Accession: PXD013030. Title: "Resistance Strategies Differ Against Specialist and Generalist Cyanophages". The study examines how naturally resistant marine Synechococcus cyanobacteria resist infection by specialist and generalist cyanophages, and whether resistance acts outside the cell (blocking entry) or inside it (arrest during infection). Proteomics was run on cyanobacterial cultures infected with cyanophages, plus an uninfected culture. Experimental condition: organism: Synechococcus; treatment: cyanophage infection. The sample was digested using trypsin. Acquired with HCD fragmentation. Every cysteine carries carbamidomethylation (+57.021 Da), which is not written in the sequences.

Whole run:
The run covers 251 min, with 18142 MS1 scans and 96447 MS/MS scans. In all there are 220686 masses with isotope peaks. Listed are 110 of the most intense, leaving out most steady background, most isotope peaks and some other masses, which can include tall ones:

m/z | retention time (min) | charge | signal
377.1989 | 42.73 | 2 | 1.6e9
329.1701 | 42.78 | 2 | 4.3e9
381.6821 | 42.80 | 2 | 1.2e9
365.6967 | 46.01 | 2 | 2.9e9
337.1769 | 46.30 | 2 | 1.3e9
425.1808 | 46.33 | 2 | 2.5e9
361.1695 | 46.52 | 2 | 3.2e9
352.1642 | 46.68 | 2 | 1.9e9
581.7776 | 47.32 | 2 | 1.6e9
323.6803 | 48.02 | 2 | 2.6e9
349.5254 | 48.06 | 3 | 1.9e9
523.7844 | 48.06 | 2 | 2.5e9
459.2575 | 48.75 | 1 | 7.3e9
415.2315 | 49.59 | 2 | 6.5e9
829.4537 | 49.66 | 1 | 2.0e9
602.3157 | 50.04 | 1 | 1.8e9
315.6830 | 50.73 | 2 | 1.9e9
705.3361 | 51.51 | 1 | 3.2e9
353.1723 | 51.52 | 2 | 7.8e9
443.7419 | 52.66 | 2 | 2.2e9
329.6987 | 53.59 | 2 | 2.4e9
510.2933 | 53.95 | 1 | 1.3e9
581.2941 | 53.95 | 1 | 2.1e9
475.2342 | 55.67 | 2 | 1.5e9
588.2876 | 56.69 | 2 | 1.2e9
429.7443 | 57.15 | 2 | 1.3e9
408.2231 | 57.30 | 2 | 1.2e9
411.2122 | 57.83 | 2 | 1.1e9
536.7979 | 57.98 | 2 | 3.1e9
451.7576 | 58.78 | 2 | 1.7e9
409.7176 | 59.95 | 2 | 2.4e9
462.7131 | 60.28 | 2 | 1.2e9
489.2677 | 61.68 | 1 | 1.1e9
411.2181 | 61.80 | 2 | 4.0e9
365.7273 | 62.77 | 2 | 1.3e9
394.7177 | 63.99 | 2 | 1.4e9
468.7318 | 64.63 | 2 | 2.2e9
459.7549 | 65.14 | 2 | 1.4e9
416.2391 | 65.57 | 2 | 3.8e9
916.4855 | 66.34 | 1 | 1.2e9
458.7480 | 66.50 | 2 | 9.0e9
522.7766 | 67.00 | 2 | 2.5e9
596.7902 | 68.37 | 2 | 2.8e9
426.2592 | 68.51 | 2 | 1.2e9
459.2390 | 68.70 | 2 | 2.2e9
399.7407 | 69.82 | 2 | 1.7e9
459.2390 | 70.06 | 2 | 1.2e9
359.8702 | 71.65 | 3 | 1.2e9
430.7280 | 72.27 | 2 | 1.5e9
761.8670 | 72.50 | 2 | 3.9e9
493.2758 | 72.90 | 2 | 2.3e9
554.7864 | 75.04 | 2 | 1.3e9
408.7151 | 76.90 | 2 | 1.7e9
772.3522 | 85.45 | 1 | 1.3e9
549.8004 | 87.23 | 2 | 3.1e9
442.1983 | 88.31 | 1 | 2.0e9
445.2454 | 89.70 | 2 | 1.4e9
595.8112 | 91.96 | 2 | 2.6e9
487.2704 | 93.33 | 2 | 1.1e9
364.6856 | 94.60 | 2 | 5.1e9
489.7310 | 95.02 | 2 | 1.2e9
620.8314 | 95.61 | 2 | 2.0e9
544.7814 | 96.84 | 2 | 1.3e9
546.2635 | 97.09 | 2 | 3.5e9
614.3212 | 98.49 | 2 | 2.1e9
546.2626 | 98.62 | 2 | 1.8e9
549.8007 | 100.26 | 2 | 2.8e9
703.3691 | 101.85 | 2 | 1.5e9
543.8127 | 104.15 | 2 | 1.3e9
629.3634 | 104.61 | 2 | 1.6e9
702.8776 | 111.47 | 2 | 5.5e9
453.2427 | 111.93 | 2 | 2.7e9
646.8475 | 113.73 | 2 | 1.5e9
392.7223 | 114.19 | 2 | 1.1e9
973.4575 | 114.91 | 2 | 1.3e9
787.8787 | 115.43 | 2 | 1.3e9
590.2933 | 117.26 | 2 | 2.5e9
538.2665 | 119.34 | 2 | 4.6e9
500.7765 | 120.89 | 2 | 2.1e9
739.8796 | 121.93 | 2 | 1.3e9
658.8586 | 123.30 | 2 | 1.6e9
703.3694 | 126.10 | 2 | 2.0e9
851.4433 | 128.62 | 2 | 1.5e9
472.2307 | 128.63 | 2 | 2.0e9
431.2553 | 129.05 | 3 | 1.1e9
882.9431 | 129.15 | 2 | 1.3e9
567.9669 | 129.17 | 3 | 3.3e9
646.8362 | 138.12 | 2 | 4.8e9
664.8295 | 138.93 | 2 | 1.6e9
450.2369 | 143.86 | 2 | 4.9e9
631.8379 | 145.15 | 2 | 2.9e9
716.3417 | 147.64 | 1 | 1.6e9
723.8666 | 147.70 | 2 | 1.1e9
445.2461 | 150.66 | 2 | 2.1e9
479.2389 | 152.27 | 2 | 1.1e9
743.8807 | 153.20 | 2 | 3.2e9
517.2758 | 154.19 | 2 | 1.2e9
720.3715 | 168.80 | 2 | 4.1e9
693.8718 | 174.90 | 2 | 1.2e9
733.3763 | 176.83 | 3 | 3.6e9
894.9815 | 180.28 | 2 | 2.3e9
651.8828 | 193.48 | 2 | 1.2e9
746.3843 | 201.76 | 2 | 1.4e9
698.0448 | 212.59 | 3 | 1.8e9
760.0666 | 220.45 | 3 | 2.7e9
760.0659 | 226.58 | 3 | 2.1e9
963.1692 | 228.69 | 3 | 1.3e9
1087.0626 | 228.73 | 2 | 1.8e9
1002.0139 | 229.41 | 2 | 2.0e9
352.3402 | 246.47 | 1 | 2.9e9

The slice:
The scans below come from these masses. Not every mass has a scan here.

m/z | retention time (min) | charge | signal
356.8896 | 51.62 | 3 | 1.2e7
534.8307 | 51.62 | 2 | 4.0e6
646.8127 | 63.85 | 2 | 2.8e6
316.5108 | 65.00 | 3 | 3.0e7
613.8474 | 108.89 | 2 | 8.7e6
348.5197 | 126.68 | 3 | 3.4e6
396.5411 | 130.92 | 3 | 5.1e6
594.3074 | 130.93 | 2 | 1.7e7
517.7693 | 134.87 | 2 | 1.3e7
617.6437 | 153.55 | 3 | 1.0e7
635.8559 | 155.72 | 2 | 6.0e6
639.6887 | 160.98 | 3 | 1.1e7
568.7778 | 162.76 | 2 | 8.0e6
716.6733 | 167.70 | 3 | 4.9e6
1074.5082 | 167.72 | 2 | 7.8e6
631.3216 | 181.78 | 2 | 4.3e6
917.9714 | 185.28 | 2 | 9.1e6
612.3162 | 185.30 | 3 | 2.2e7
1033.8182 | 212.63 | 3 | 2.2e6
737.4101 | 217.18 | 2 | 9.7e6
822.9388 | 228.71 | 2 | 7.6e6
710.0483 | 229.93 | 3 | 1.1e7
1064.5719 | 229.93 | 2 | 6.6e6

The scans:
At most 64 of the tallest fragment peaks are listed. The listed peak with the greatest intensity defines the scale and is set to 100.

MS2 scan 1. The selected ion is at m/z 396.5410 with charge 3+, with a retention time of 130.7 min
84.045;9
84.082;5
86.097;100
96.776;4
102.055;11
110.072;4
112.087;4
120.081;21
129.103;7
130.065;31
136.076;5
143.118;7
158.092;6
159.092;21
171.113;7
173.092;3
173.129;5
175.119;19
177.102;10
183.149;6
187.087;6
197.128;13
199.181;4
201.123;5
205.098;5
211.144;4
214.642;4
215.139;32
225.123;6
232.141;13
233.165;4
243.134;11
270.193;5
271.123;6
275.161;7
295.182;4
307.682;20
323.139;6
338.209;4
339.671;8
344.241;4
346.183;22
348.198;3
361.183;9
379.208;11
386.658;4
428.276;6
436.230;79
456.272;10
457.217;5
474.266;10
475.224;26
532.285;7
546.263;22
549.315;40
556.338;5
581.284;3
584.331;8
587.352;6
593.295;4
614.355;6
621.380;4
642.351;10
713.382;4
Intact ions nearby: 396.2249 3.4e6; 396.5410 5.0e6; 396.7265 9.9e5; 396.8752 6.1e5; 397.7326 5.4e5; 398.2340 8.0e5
Sequence: RLWWAEGNR
P(correct): 0.99
Runners-up: -
Annotation: 84.045 -> imm E-H2O, 86.097 -> imm L/I, 102.055 -> imm E, 112.087 -> imm R-NH3, 158.092 -> y1-NH3, 159.092 -> imm W, 175.119 -> y1, 270.193 -> b2, 346.183 -> y3, 428.276 -> a3, 456.272 -> b3, 457.217 -> y4-H2O, 475.224 -> y4, 546.263 -> y5, 614.355 -> a4, 642.351 -> b4, 713.382 -> b5

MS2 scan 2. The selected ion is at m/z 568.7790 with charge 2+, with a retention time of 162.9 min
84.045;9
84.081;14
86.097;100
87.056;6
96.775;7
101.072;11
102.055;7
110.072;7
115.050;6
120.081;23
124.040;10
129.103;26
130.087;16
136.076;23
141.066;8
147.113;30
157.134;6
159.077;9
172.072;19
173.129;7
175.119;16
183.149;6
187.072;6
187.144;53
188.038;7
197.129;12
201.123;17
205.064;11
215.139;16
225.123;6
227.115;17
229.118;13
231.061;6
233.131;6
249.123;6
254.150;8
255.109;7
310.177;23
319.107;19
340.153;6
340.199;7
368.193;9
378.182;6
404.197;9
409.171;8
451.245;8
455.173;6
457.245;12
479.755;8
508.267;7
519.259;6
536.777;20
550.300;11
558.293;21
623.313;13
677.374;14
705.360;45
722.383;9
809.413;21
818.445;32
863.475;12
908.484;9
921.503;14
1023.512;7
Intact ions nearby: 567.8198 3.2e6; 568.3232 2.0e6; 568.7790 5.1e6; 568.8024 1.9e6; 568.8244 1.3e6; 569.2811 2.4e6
Sequence: GGGM(ox)IFTFYK
P(correct): 0.99
Runners-up: -
Annotation: 84.081 -> imm K-NH3, 86.097 -> imm L/I, 87.056 -> a2, 115.050 -> b2, 120.081 -> imm F, 129.103 -> y1-H2O, 130.087 -> y1-NH3, 136.076 -> imm Y, 147.113 -> y1, 172.072 -> b3, 205.064 -> internal GM(ox), 249.123 -> internal FT, 255.109 -> b4-CH4SO, 310.177 -> y2, 319.107 -> b4, 368.193 -> b5-CH4SO, 457.245 -> y3, 536.777 -> p-CH4SO^2, 558.293 -> y4, 705.360 -> y5, 818.445 -> y6

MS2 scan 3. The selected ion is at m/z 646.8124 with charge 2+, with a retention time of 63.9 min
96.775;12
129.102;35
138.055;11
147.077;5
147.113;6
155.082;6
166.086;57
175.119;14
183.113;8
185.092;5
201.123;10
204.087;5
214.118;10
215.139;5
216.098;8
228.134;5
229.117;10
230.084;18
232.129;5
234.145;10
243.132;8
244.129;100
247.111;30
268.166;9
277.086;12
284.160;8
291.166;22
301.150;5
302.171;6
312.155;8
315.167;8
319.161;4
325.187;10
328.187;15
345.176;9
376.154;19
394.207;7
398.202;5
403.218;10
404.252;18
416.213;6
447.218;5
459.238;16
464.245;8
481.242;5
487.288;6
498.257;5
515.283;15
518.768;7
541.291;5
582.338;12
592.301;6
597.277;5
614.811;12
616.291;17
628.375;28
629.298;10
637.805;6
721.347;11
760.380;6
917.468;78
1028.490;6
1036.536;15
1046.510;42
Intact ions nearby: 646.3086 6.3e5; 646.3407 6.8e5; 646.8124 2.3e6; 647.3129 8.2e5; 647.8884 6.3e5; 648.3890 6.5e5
Sequence: VM(ox)EPVEQTTSR
P(correct): 0.99
Runners-up: -
Annotation: 175.119 -> y1, 183.113 -> b2-CH4SO, 247.111 -> b2, 312.155 -> b3-CH4SO, 376.154 -> b3, 447.218 -> y4-NH3, 459.238 -> y8^2, 464.245 -> y4, 592.301 -> y5, 597.277 -> y10^2, 614.811 -> p-CH4SO^2, 637.805 -> p-H2O^2, 721.347 -> y6, 917.468 -> y8, 1046.510 -> y9

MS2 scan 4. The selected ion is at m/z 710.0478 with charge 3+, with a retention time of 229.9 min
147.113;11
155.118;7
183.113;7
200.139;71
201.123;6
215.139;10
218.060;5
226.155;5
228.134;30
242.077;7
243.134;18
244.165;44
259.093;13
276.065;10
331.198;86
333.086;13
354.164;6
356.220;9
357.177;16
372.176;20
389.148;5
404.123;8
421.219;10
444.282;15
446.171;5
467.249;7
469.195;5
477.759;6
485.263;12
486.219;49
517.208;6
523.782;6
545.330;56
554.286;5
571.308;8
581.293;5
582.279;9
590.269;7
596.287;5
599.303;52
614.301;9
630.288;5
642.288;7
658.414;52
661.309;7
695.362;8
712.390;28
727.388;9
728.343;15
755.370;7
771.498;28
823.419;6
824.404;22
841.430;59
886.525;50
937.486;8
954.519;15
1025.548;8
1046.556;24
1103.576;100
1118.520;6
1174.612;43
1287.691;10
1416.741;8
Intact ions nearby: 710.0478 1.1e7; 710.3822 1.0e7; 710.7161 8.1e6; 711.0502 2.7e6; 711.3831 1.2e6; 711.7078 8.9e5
Sequence: unknown

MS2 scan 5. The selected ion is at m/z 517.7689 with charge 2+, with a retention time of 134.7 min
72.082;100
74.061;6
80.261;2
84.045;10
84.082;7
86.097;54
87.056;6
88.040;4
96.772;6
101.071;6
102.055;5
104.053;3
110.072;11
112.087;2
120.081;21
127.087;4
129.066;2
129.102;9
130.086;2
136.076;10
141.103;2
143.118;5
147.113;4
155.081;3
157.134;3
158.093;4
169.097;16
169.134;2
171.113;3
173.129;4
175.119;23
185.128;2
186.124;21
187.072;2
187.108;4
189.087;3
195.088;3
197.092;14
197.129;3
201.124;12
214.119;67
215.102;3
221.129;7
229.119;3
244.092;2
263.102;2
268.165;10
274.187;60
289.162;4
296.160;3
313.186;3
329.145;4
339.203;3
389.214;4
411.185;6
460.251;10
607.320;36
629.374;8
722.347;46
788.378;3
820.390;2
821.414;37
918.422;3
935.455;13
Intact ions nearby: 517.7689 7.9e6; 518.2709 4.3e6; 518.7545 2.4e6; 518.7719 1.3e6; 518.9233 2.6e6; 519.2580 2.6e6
Sequence: VNVDFADVR
P(correct): 0.99
Runners-up: -
Annotation: 72.082 -> imm V, 87.056 -> imm N, 88.040 -> imm D, 112.087 -> imm R-NH3, 120.081 -> imm F, 158.093 -> y1-NH3, 175.119 -> y1, 186.124 -> a2, 187.072 -> internal AD, 187.108 -> internal VD-CO, 197.092 -> b2-NH3, 214.119 -> b2, 215.102 -> internal VD, 263.102 -> internal DF, 274.187 -> y2, 296.160 -> b3-NH3, 313.186 -> b3, 329.145 -> internal NVD, 389.214 -> y3, 411.185 -> b4-NH3, 460.251 -> y4, 607.320 -> y5, 722.347 -> y6, 821.414 -> y7, 935.455 -> y8

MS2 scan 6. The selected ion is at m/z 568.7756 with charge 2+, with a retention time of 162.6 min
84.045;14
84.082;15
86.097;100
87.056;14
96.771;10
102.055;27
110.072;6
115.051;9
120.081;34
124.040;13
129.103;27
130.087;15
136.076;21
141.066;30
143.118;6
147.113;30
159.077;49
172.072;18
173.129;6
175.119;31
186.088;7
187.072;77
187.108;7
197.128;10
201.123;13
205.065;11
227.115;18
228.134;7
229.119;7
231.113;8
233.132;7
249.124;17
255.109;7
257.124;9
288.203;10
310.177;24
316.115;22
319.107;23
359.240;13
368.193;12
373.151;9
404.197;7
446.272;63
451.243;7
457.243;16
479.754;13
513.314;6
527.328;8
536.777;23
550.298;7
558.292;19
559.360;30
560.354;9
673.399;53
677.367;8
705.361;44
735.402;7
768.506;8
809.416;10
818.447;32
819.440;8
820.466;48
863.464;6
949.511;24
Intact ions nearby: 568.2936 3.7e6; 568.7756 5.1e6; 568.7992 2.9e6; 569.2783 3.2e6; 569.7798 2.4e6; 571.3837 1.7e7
Same precursor as scan 2 and at about the same time. The peaks in common include scan 2's b3, b4, y1, y2, y3, y4, y5 and y6.
Sequence: GGGM(ox)IFTFYK
P(correct): 0.99
Runners-up: -
Annotation: 84.082 -> imm K-NH3, 86.097 -> imm L/I, 87.056 -> a2, 115.051 -> b2, 120.081 -> imm F, 129.103 -> y1-H2O, 130.087 -> y1-NH3, 136.076 -> imm Y, 147.113 -> y1, 172.072 -> b3, 255.109 -> b4-CH4SO, 310.177 -> y2, 319.107 -> b4, 368.193 -> b5-CH4SO, 457.243 -> y3, 536.777 -> p-CH4SO^2, 558.292 -> y4, 705.361 -> y5, 818.447 -> y6

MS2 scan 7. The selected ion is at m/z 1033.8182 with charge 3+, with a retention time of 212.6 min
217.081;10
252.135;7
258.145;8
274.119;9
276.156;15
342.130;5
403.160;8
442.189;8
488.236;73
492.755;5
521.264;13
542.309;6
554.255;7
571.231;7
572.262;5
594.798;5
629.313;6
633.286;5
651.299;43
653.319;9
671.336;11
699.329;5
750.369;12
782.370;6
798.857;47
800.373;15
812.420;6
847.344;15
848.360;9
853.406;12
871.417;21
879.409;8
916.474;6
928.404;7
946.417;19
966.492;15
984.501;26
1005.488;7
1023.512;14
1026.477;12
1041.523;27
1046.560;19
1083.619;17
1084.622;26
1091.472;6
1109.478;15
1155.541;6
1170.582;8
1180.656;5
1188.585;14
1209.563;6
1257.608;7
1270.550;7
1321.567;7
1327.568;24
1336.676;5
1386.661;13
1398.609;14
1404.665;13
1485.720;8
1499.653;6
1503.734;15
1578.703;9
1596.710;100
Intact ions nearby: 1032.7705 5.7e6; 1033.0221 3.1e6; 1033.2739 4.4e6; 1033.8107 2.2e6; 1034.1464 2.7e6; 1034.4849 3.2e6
Sequence: EAGPSGAVEALGFSEVPTAGDEFEVYPDEK picked at isotope +2
P(correct): 0.90
Runners-up: -
Annotation: 217.081 -> internal SE, 258.145 -> y2-H2O, 276.156 -> y2, 342.130 -> internal PDE, 442.189 -> b5, 488.236 -> y4, 633.286 -> y5-H2O, 651.299 -> y5, 750.369 -> y6, 798.857 -> y14^2, 879.409 -> y7, 1026.477 -> y8, 1270.550 -> y10, 1327.568 -> y11, 1398.609 -> y12, 1499.653 -> y13, 1578.703 -> y14-H2O, 1596.710 -> y14

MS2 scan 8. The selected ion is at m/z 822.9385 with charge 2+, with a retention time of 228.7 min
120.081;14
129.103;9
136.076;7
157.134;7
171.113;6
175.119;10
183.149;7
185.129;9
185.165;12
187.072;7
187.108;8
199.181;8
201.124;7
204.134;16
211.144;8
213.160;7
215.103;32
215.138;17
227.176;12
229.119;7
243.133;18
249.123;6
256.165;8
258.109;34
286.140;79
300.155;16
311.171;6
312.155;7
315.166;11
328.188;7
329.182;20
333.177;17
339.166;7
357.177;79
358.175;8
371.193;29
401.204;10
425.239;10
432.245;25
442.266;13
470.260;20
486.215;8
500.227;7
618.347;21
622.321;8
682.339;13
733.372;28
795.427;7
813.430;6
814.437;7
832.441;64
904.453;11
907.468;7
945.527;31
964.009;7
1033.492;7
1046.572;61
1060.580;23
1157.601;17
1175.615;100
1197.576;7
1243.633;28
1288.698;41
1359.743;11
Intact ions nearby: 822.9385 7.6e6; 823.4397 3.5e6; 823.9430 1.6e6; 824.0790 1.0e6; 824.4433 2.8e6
Sequence: VDAAIDTIIDSVVEGK
P(correct): 0.99
Runners-up: -
Annotation: 129.103 -> y1-H2O, 157.134 -> internal AI-CO, 185.129 -> internal AI, 187.072 -> internal DA, 187.108 -> a2, 199.181 -> internal II-CO, 201.124 -> internal ID-CO, 204.134 -> y2, 215.103 -> b2, 215.138 -> internal TI, 227.176 -> internal II, 229.119 -> internal ID, 256.165 -> internal AAI, 258.109 -> internal DAA, 286.140 -> b3, 300.155 -> internal AID, 315.166 -> y3-H2O, 328.188 -> internal VVE, 329.182 -> a4, 333.177 -> y3, 339.166 -> b4-H2O, 357.177 -> b4, 371.193 -> internal DAAI, 401.204 -> internal AIDT, 432.245 -> y4, 442.266 -> a5, 470.260 -> b5, 618.347 -> y6, 733.372 -> y7, 1060.580 -> y10, 1157.601 -> y11-H2O, 1175.615 -> y11, 1288.698 -> y12, 1359.743 -> y13

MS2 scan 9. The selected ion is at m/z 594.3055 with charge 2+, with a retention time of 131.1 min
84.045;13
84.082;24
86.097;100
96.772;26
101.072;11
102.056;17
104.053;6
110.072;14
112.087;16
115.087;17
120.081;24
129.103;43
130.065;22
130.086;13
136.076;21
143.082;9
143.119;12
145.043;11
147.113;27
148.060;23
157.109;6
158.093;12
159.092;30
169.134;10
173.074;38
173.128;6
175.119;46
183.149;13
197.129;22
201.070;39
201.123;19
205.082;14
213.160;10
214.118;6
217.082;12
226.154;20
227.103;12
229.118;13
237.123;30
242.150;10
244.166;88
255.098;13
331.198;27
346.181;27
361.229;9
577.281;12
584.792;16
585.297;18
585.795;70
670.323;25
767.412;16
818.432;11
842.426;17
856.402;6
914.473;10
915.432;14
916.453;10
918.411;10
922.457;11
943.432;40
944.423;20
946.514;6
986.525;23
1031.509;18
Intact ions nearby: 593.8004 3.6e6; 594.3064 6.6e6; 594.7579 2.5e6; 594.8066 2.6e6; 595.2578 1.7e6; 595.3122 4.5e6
Sequence: RLWWAEGNR
P(correct): 0.90
Runners-up: -
Annotation: 84.045 -> imm E-H2O, 86.097 -> imm L/I, 102.056 -> imm E, 112.087 -> imm R-NH3, 157.109 -> y1-H2O, 158.093 -> y1-NH3, 159.092 -> imm W, 175.119 -> y1, 346.181 -> y3, 585.297 -> p-H2O^2, 585.795 -> p-NH3^2, 842.426 -> b6, 918.411 -> y7, 1031.509 -> y8

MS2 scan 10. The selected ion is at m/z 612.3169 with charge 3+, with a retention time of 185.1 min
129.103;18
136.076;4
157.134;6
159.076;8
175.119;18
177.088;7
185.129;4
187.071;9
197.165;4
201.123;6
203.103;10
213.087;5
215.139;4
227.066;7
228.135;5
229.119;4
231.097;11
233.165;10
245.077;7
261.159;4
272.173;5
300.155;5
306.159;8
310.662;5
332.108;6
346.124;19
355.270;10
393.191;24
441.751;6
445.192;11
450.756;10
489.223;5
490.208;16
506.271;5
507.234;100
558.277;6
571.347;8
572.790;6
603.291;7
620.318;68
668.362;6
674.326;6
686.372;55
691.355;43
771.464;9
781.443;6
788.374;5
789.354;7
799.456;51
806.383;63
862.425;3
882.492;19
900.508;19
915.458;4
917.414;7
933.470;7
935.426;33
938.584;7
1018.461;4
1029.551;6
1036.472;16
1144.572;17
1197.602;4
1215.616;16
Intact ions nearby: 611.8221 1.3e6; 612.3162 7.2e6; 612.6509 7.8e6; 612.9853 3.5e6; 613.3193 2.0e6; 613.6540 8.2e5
Sequence: KLLTDDITEDALNSMR
P(correct): 0.99
Runners-up: -
Annotation: 157.134 -> internal AL-CO, 159.076 -> internal DA-CO, 175.119 -> y1, 185.129 -> internal AL, 187.071 -> internal DA, 201.123 -> internal DI-CO, 203.103 -> internal TE-CO, 213.087 -> internal TE-H2O, 215.139 -> internal LT, 227.066 -> internal ED-H2O, 228.135 -> internal LN, 229.119 -> internal DI, 231.097 -> internal TE, 245.077 -> internal ED, 300.155 -> internal DAL, 306.159 -> y2, 310.662 -> y5^2, 332.108 -> internal TDD, 346.124 -> internal TED, 355.270 -> b3, 393.191 -> y3, 441.751 -> b8-H2O^2, 445.192 -> internal LTDD, 450.756 -> b8^2, 489.223 -> y4-H2O, 490.208 -> y4-NH3, 506.271 -> b9-H2O^2, 507.234 -> y4, 571.347 -> b5, 572.790 -> b10^2, 603.291 -> y5-NH3, 620.318 -> y5, 668.362 -> b6-H2O, 674.326 -> y6-NH3, 686.372 -> b6, 691.355 -> y6, 771.464 -> a7, 781.443 -> b7-H2O, 788.374 -> y7-H2O, 789.354 -> y7-NH3, 799.456 -> b7, 806.383 -> y7, 882.492 -> b8-H2O, 900.508 -> b8, 917.414 -> y8-H2O, 935.426 -> y8, 1018.461 -> y9-H2O, 1029.551 -> b9, 1036.472 -> y9, 1144.572 -> b10, 1197.602 -> b11-H2O, 1215.616 -> b11

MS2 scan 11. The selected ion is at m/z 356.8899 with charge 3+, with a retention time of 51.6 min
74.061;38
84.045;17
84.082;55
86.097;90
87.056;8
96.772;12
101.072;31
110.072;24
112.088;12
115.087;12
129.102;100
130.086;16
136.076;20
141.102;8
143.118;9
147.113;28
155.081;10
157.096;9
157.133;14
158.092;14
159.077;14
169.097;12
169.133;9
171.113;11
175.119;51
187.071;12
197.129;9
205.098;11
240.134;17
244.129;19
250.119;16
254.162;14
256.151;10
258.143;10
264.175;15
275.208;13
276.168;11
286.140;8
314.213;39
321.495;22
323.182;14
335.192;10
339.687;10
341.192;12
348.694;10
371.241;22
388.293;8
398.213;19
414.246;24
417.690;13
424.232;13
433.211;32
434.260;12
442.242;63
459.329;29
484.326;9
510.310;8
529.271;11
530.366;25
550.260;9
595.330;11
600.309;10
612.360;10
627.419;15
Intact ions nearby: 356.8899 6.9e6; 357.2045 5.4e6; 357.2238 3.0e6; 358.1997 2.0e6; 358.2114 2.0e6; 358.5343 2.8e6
Sequence: RPSTPAALKK
P(correct): 0.99
Runners-up: -
Annotation: 74.061 -> y1^2, 84.082 -> imm K-NH3, 86.097 -> imm L/I, 112.088 -> imm R-NH3, 129.102 -> y1-H2O, 130.086 -> y1-NH3, 147.113 -> y1, 240.134 -> internal PAA, 254.162 -> b2, 275.208 -> y2, 286.140 -> internal PST, 314.213 -> y6^2, 323.182 -> b3-H2O, 341.192 -> b3, 388.293 -> y3, 414.246 -> a4, 424.232 -> b4-H2O, 442.242 -> b4, 459.329 -> y4, 530.366 -> y5, 627.419 -> y6

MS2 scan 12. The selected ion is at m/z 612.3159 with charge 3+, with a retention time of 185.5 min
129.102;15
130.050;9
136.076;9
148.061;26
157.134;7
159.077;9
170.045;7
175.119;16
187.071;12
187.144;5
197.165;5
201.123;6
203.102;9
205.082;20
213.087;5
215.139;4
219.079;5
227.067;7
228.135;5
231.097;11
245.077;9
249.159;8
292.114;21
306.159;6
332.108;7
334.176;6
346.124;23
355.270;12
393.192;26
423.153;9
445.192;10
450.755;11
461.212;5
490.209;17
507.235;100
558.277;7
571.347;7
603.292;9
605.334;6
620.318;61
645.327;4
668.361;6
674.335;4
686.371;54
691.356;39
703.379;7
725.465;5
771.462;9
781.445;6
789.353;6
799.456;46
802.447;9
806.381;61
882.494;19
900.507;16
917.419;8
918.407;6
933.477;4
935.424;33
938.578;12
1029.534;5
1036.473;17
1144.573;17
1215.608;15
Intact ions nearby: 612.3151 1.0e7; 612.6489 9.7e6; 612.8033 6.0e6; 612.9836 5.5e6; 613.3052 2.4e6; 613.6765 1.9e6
The same precursor as scan 10 and at about the same time. Recurring here: that scan's y2, y3, y4, y5, y6, y7, y8 and y9.
Sequence: KLLTDDITEDALNSMR
P(correct): 0.99
Runners-up: -
Annotation: 159.077 -> internal DA-CO, 175.119 -> y1, 187.071 -> internal DA, 187.144 -> internal LT-CO, 203.102 -> internal TE-CO, 213.087 -> internal TE-H2O, 215.139 -> internal LT, 219.079 -> internal SM, 227.067 -> internal ED-H2O, 228.135 -> internal LN, 231.097 -> internal TE, 245.077 -> internal ED, 306.159 -> y2, 332.108 -> internal TDD, 346.124 -> internal TED, 355.270 -> b3, 393.192 -> y3, 445.192 -> internal LTDD, 450.755 -> b8^2, 490.209 -> y4-NH3, 507.235 -> y4, 571.347 -> b5, 603.292 -> y5-NH3, 620.318 -> y5, 668.361 -> b6-H2O, 674.335 -> y6-NH3, 686.371 -> b6, 691.356 -> y6, 771.462 -> a7, 781.445 -> b7-H2O, 789.353 -> y7-NH3, 799.456 -> b7, 806.381 -> y7, 882.494 -> b8-H2O, 900.507 -> b8, 917.419 -> y8-H2O, 918.407 -> y8-NH3, 935.424 -> y8, 1036.473 -> y9, 1144.573 -> b10, 1215.608 -> b11

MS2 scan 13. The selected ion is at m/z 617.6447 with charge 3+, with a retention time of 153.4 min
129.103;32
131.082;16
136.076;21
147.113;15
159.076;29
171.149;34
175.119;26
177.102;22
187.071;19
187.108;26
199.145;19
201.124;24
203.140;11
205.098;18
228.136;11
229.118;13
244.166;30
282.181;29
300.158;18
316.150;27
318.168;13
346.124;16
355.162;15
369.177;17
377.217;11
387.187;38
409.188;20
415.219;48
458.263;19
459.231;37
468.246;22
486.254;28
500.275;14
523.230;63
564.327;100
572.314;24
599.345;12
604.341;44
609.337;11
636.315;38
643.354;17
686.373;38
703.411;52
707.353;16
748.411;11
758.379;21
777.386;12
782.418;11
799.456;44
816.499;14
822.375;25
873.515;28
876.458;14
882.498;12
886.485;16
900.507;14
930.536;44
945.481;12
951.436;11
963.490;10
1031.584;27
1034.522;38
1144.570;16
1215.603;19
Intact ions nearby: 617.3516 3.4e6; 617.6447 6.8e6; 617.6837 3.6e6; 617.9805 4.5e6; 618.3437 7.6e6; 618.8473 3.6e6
Compared with scan 10, the neutral mass is about 15.98 Da heavier. The peaks in common include that scan's b6, b7, b8, b10, b11 and y1. Shifted by that mass: that scan's y4 to 523.230, y5 to 636.315, y6 to 707.353, y7 to 822.375.
Sequence: KLLTDDITEDALNSM(ox)R
P(correct): 0.99
Runners-up: -
Annotation: 175.119 -> y1, 205.098 -> y3^2, 300.158 -> internal DAL, 346.124 -> internal TED, 409.188 -> y3, 459.231 -> y4-CH4SO, 523.230 -> y4, 572.314 -> y5-CH4SO, 636.315 -> y5, 643.354 -> y6-CH4SO, 686.373 -> b6, 707.353 -> y6, 758.379 -> y7-CH4SO, 799.456 -> b7, 822.375 -> y7, 882.498 -> b8-H2O, 900.507 -> b8, 1144.570 -> b10, 1215.603 -> b11

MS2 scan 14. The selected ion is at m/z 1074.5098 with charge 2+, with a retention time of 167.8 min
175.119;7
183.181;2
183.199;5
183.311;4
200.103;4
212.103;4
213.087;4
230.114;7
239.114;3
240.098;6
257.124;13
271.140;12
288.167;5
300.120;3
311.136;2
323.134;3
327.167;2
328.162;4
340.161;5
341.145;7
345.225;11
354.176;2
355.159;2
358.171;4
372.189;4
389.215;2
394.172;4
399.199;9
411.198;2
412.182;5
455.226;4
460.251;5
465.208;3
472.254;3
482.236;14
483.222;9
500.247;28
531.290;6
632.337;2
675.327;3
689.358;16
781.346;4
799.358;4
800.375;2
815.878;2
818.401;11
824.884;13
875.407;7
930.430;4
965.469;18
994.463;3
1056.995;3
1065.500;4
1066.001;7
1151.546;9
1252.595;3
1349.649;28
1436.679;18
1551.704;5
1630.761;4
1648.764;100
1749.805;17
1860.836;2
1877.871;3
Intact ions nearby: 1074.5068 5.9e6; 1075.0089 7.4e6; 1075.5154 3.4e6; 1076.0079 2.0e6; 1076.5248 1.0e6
Sequence: AAQQTPESPSWFEGTADAVR
P(correct): 0.99
Runners-up: -
Annotation: 175.119 -> y1, 200.103 -> internal AQ, 212.103 -> internal QT-H2O, 230.114 -> internal QT, 257.124 -> internal QQ, 271.140 -> b3, 327.167 -> internal QTP, 328.162 -> internal AQQ, 340.161 -> internal QQT-H2O, 345.225 -> y3, 358.171 -> internal QQT, 399.199 -> b4, 455.226 -> internal QQTP, 460.251 -> y4, 472.254 -> a5, 482.236 -> b5-H2O, 483.222 -> b5-NH3, 500.247 -> b5, 531.290 -> y5, 632.337 -> y6, 689.358 -> y7, 815.878 -> y15-H2O^2, 818.401 -> y8, 824.884 -> y15^2, 875.407 -> y16^2, 930.430 -> y17-H2O^2, 965.469 -> y9, 994.463 -> y18-H2O^2, 1065.500 -> p-H2O^2, 1066.001 -> p-H2O^2 13C, 1151.546 -> y10, 1551.704 -> y14, 1630.761 -> y15-H2O, 1648.764 -> y15, 1749.805 -> y16, 1860.836 -> y17-NH3, 1877.871 -> y17

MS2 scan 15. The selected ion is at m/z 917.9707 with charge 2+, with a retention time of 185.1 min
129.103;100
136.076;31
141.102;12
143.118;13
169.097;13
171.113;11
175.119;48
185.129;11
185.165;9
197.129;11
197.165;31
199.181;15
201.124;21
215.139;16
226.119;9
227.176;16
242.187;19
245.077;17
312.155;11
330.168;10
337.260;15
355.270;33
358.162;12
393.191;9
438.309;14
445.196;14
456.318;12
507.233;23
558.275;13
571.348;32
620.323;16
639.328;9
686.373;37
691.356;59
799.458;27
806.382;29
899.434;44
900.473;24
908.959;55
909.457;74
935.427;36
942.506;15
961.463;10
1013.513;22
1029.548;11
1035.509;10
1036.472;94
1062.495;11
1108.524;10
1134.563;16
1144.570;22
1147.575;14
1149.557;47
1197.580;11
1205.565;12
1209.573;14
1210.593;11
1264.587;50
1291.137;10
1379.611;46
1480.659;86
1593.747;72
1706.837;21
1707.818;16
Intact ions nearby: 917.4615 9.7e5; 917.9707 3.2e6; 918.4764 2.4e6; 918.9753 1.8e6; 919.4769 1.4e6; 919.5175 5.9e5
Same neutral mass as scan 12, at another charge and at about the same time. The peaks in common include scan 12's y1, y3, y4, y5, y6, y7, y8 and y9.
Sequence: KLLTDDITEDALNSMR
P(correct): 0.99
Runners-up: -
Annotation: 175.119 -> y1, 185.129 -> internal AL, 197.129 -> internal LT-H2O, 199.181 -> internal LL-CO, 215.139 -> internal LT, 227.176 -> internal LL, 242.187 -> b2, 245.077 -> internal ED, 312.155 -> internal LTD-H2O, 330.168 -> internal LTD, 337.260 -> b3-H2O, 355.270 -> b3, 393.191 -> y3, 438.309 -> b4-H2O, 445.196 -> internal LTDD, 456.318 -> b4, 507.233 -> y4, 571.348 -> b5, 620.323 -> y5, 686.373 -> b6, 691.356 -> y6, 799.458 -> b7, 806.382 -> y7, 908.959 -> p-H2O^2, 909.457 -> p-NH3^2, 935.427 -> y8, 1029.548 -> b9, 1036.472 -> y9, 1144.570 -> b10, 1149.557 -> y10, 1264.587 -> y11, 1379.611 -> y12, 1480.659 -> y13, 1593.747 -> y14, 1706.837 -> y15

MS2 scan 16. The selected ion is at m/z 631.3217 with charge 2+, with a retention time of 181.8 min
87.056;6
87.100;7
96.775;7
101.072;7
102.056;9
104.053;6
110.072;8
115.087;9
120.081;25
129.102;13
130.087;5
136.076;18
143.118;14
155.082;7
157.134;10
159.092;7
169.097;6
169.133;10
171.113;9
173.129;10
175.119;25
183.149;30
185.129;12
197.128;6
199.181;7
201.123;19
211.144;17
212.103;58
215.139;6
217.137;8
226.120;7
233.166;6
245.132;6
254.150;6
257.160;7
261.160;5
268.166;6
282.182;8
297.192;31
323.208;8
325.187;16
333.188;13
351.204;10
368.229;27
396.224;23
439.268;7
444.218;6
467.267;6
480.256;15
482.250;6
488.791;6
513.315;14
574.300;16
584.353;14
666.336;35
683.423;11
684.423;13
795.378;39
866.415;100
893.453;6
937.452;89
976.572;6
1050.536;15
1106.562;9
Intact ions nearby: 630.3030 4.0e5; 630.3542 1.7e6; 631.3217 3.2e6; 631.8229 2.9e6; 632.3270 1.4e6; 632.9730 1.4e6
Sequence: GGPLAAEWFSAR
P(correct): 0.99
Runners-up: -
Annotation: 87.056 -> a2, 102.056 -> imm E, 120.081 -> imm F, 155.082 -> internal GP, 157.134 -> internal LA-CO, 159.092 -> imm W, 175.119 -> y1, 183.149 -> internal PL-CO, 185.129 -> internal LA, 211.144 -> internal PL, 212.103 -> b3, 268.166 -> internal GPL, 282.182 -> internal PLA, 297.192 -> a4, 325.187 -> b4, 333.188 -> y3, 368.229 -> a5, 396.224 -> b5, 480.256 -> y4, 574.300 -> y10^2, 666.336 -> y5, 795.378 -> y6, 866.415 -> y7, 937.452 -> y8, 1050.536 -> y9

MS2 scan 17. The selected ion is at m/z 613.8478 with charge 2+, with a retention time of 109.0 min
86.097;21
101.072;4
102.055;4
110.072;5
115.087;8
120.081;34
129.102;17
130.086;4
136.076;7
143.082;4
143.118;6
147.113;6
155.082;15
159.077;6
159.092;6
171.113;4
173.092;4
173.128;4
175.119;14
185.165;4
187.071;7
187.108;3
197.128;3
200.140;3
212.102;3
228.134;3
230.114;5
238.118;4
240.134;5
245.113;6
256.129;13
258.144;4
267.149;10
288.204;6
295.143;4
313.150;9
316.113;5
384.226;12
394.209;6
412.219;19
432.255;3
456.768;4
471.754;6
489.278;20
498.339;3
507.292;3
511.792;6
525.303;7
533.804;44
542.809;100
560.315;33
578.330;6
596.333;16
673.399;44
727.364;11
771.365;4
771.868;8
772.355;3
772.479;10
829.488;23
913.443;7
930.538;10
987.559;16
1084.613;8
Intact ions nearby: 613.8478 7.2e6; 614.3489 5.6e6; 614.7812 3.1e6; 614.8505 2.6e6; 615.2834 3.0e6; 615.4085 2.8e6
Sequence: AAPGTGVIAGGSIR
P(correct): 0.99
Runners-up: -
Annotation: 86.097 -> imm L/I, 115.087 -> a2, 143.082 -> b2, 155.082 -> internal PG, 159.077 -> internal GT, 175.119 -> y1, 238.118 -> internal PGT-H2O, 240.134 -> b3, 256.129 -> internal PGT, 258.144 -> internal TGV, 288.204 -> y2, 313.150 -> internal PGTG, 412.219 -> internal PGTGV, 432.255 -> y4, 456.768 -> y10-H2O^2, 489.278 -> y5, 525.303 -> internal PGTGVI, 533.804 -> y12-H2O^2, 542.809 -> y12^2, 560.315 -> y6, 578.330 -> y13^2, 673.399 -> y7, 829.488 -> y9, 930.538 -> y10, 987.559 -> y11, 1084.613 -> y12

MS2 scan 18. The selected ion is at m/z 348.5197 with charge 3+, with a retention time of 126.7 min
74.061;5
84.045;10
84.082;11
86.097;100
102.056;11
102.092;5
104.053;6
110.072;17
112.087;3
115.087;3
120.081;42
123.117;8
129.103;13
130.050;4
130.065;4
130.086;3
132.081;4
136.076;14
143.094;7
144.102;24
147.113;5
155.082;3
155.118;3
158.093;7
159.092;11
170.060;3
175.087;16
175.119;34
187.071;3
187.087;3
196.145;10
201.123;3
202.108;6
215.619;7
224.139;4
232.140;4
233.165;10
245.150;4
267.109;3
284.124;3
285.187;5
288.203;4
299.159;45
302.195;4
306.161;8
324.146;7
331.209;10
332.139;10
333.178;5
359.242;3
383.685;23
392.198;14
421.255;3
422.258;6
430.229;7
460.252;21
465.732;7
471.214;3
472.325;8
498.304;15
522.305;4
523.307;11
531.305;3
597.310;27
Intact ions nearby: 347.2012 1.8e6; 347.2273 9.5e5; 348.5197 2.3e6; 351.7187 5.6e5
Sequence: LFWHEVGR
P(correct): 0.99
Runners-up: -
Annotation: 84.045 -> imm E-H2O, 86.097 -> imm L/I, 102.056 -> imm E, 110.072 -> imm H, 112.087 -> imm R-NH3, 120.081 -> imm F, 158.093 -> y1-NH3, 159.092 -> imm W, 175.119 -> y1, 232.140 -> y2, 233.165 -> a2, 267.109 -> internal HE, 299.159 -> y5^2, 324.146 -> internal WH, 331.209 -> y3, 383.685 -> y6-NH3^2, 392.198 -> y6^2, 460.252 -> y4, 465.732 -> y7^2, 471.214 -> internal FWH, 597.310 -> y5

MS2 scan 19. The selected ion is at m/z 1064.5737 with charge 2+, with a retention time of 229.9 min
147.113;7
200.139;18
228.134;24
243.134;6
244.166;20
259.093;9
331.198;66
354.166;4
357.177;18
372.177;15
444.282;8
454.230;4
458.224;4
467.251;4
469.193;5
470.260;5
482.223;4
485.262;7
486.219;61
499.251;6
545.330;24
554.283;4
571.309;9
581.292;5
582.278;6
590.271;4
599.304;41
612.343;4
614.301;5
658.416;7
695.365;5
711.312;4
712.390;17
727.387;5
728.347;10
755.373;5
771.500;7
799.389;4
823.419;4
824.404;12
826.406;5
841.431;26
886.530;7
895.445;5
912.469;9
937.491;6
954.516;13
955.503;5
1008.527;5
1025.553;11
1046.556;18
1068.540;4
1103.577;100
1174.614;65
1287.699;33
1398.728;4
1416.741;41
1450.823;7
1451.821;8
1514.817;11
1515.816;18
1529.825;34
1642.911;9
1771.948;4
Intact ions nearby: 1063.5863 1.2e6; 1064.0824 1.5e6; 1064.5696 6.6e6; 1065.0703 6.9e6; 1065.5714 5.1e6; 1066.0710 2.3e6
Sequence: unknown

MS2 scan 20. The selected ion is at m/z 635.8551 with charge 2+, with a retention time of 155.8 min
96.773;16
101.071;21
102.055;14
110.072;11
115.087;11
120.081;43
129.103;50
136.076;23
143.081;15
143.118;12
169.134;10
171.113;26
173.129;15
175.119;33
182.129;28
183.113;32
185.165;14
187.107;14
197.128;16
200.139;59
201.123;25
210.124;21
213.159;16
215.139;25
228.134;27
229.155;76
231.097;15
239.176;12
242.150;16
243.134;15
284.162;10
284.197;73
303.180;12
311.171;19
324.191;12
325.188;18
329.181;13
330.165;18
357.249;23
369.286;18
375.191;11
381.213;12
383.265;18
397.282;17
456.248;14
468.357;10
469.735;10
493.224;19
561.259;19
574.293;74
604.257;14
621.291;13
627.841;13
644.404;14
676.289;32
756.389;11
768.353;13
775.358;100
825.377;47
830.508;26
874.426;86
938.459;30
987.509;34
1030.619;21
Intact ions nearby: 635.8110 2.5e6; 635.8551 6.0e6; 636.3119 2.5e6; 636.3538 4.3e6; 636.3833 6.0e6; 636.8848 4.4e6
Sequence: LGLLVVDEEQR
P(correct): 0.99
Runners-up: -
Annotation: 101.071 -> imm Q, 102.055 -> imm E, 143.118 -> a2, 171.113 -> b2, 175.119 -> y1, 284.197 -> b3, 303.180 -> y2, 369.286 -> a4, 383.265 -> internal GLLV, 397.282 -> b4, 561.259 -> y4, 676.289 -> y5, 775.358 -> y6, 874.426 -> y7, 987.509 -> y8

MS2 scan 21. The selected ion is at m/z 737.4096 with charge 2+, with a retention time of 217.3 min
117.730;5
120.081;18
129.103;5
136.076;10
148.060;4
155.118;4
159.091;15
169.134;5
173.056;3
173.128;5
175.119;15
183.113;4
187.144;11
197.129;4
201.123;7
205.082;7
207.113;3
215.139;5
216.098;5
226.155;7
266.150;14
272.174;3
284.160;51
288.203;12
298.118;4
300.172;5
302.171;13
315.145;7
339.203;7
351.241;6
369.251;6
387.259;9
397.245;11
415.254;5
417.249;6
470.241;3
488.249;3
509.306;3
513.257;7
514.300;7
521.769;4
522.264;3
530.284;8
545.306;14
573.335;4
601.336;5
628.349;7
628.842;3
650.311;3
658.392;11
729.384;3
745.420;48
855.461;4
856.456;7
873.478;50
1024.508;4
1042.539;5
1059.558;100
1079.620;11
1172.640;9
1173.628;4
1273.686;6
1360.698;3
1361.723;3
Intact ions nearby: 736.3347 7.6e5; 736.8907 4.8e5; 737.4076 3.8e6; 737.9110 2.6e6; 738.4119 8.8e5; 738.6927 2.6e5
Sequence: LSTIWQSIQELR
P(correct): 0.99
Runners-up: -
Annotation: 159.091 -> imm W, 173.128 -> a2, 175.119 -> y1, 183.113 -> b2-H2O, 187.144 -> internal TI-CO, 197.129 -> internal TI-H2O, 201.123 -> b2, 215.139 -> internal TI, 216.098 -> internal QS, 272.174 -> internal IW-CO, 284.160 -> b3-H2O, 288.203 -> y2, 300.172 -> internal IW, 302.171 -> b3, 315.145 -> internal WQ, 387.259 -> a4, 397.245 -> b4-H2O, 415.254 -> b4, 417.249 -> y3, 488.249 -> internal STIW, 521.769 -> y8-NH3^2, 530.284 -> y8^2, 545.306 -> y4, 573.335 -> a5, 601.336 -> b5, 628.349 -> y10-H2O^2, 628.842 -> y10-NH3^2, 658.392 -> y5, 729.384 -> b6, 745.420 -> y6, 855.461 -> y7-H2O, 856.456 -> y7-NH3, 873.478 -> y7, 1042.539 -> y8-NH3, 1059.558 -> y8, 1172.640 -> y9, 1273.686 -> y10

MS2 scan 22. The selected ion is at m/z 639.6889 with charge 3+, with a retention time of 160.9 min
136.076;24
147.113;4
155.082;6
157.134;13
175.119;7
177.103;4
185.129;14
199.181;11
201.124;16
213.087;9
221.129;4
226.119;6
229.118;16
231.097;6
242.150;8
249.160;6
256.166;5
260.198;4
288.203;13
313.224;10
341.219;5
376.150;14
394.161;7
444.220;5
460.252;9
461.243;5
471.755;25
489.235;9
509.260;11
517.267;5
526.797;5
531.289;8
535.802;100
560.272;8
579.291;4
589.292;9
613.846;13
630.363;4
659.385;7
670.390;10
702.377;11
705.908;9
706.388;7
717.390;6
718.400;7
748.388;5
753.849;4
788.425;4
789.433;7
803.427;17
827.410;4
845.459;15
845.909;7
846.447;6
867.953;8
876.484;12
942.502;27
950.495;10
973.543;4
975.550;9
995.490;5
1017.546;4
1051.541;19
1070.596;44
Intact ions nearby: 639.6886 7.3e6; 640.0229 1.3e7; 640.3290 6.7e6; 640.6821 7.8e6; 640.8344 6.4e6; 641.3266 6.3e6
Sequence: ETYLALGVPGASVAEGVRK
P(correct): 0.99
Runners-up: -
Annotation: 136.076 -> imm Y, 147.113 -> y1, 213.087 -> b2-H2O, 226.119 -> internal PGA, 231.097 -> b2, 242.150 -> internal ALG, 341.219 -> internal ALGV, 376.150 -> b3-H2O, 394.161 -> b3, 489.235 -> b4-H2O, 526.797 -> y11-H2O^2, 535.802 -> y11^2, 560.272 -> b5-H2O, 613.846 -> y13^2, 659.385 -> y6, 670.390 -> y14^2, 705.908 -> y15^2, 748.388 -> b7, 973.543 -> y10, 1070.596 -> y11

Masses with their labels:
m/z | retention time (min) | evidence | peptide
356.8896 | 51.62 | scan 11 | RPSTPAALKK
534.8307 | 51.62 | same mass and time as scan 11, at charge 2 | RPSTPAALKK
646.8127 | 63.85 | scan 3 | VM(ox)EPVEQTTSR
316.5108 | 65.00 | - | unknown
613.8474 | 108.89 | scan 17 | AAPGTGVIAGGSIR
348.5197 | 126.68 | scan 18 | LFWHEVGR
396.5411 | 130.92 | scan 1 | RLWWAEGNR
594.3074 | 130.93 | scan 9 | RLWWAEGNR
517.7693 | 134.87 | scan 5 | VNVDFADVR
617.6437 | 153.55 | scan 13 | KLLTDDITEDALNSM(ox)R
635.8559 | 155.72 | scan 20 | LGLLVVDEEQR
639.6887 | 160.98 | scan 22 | ETYLALGVPGASVAEGVRK
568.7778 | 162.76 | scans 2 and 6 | GGGM(ox)IFTFYK
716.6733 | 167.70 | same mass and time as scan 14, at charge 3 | AAQQTPESPSWFEGTADAVR
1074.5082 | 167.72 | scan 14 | AAQQTPESPSWFEGTADAVR
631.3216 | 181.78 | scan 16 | GGPLAAEWFSAR
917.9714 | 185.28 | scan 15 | KLLTDDITEDALNSMR
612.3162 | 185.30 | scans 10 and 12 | KLLTDDITEDALNSMR
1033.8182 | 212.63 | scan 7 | EAGPSGAVEALGFSEVPTAGDEFEVYPDEK picked at isotope +2
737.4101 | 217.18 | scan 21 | LSTIWQSIQELR
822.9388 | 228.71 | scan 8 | VDAAIDTIIDSVVEGK
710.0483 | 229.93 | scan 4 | unknown
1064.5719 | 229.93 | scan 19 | unknown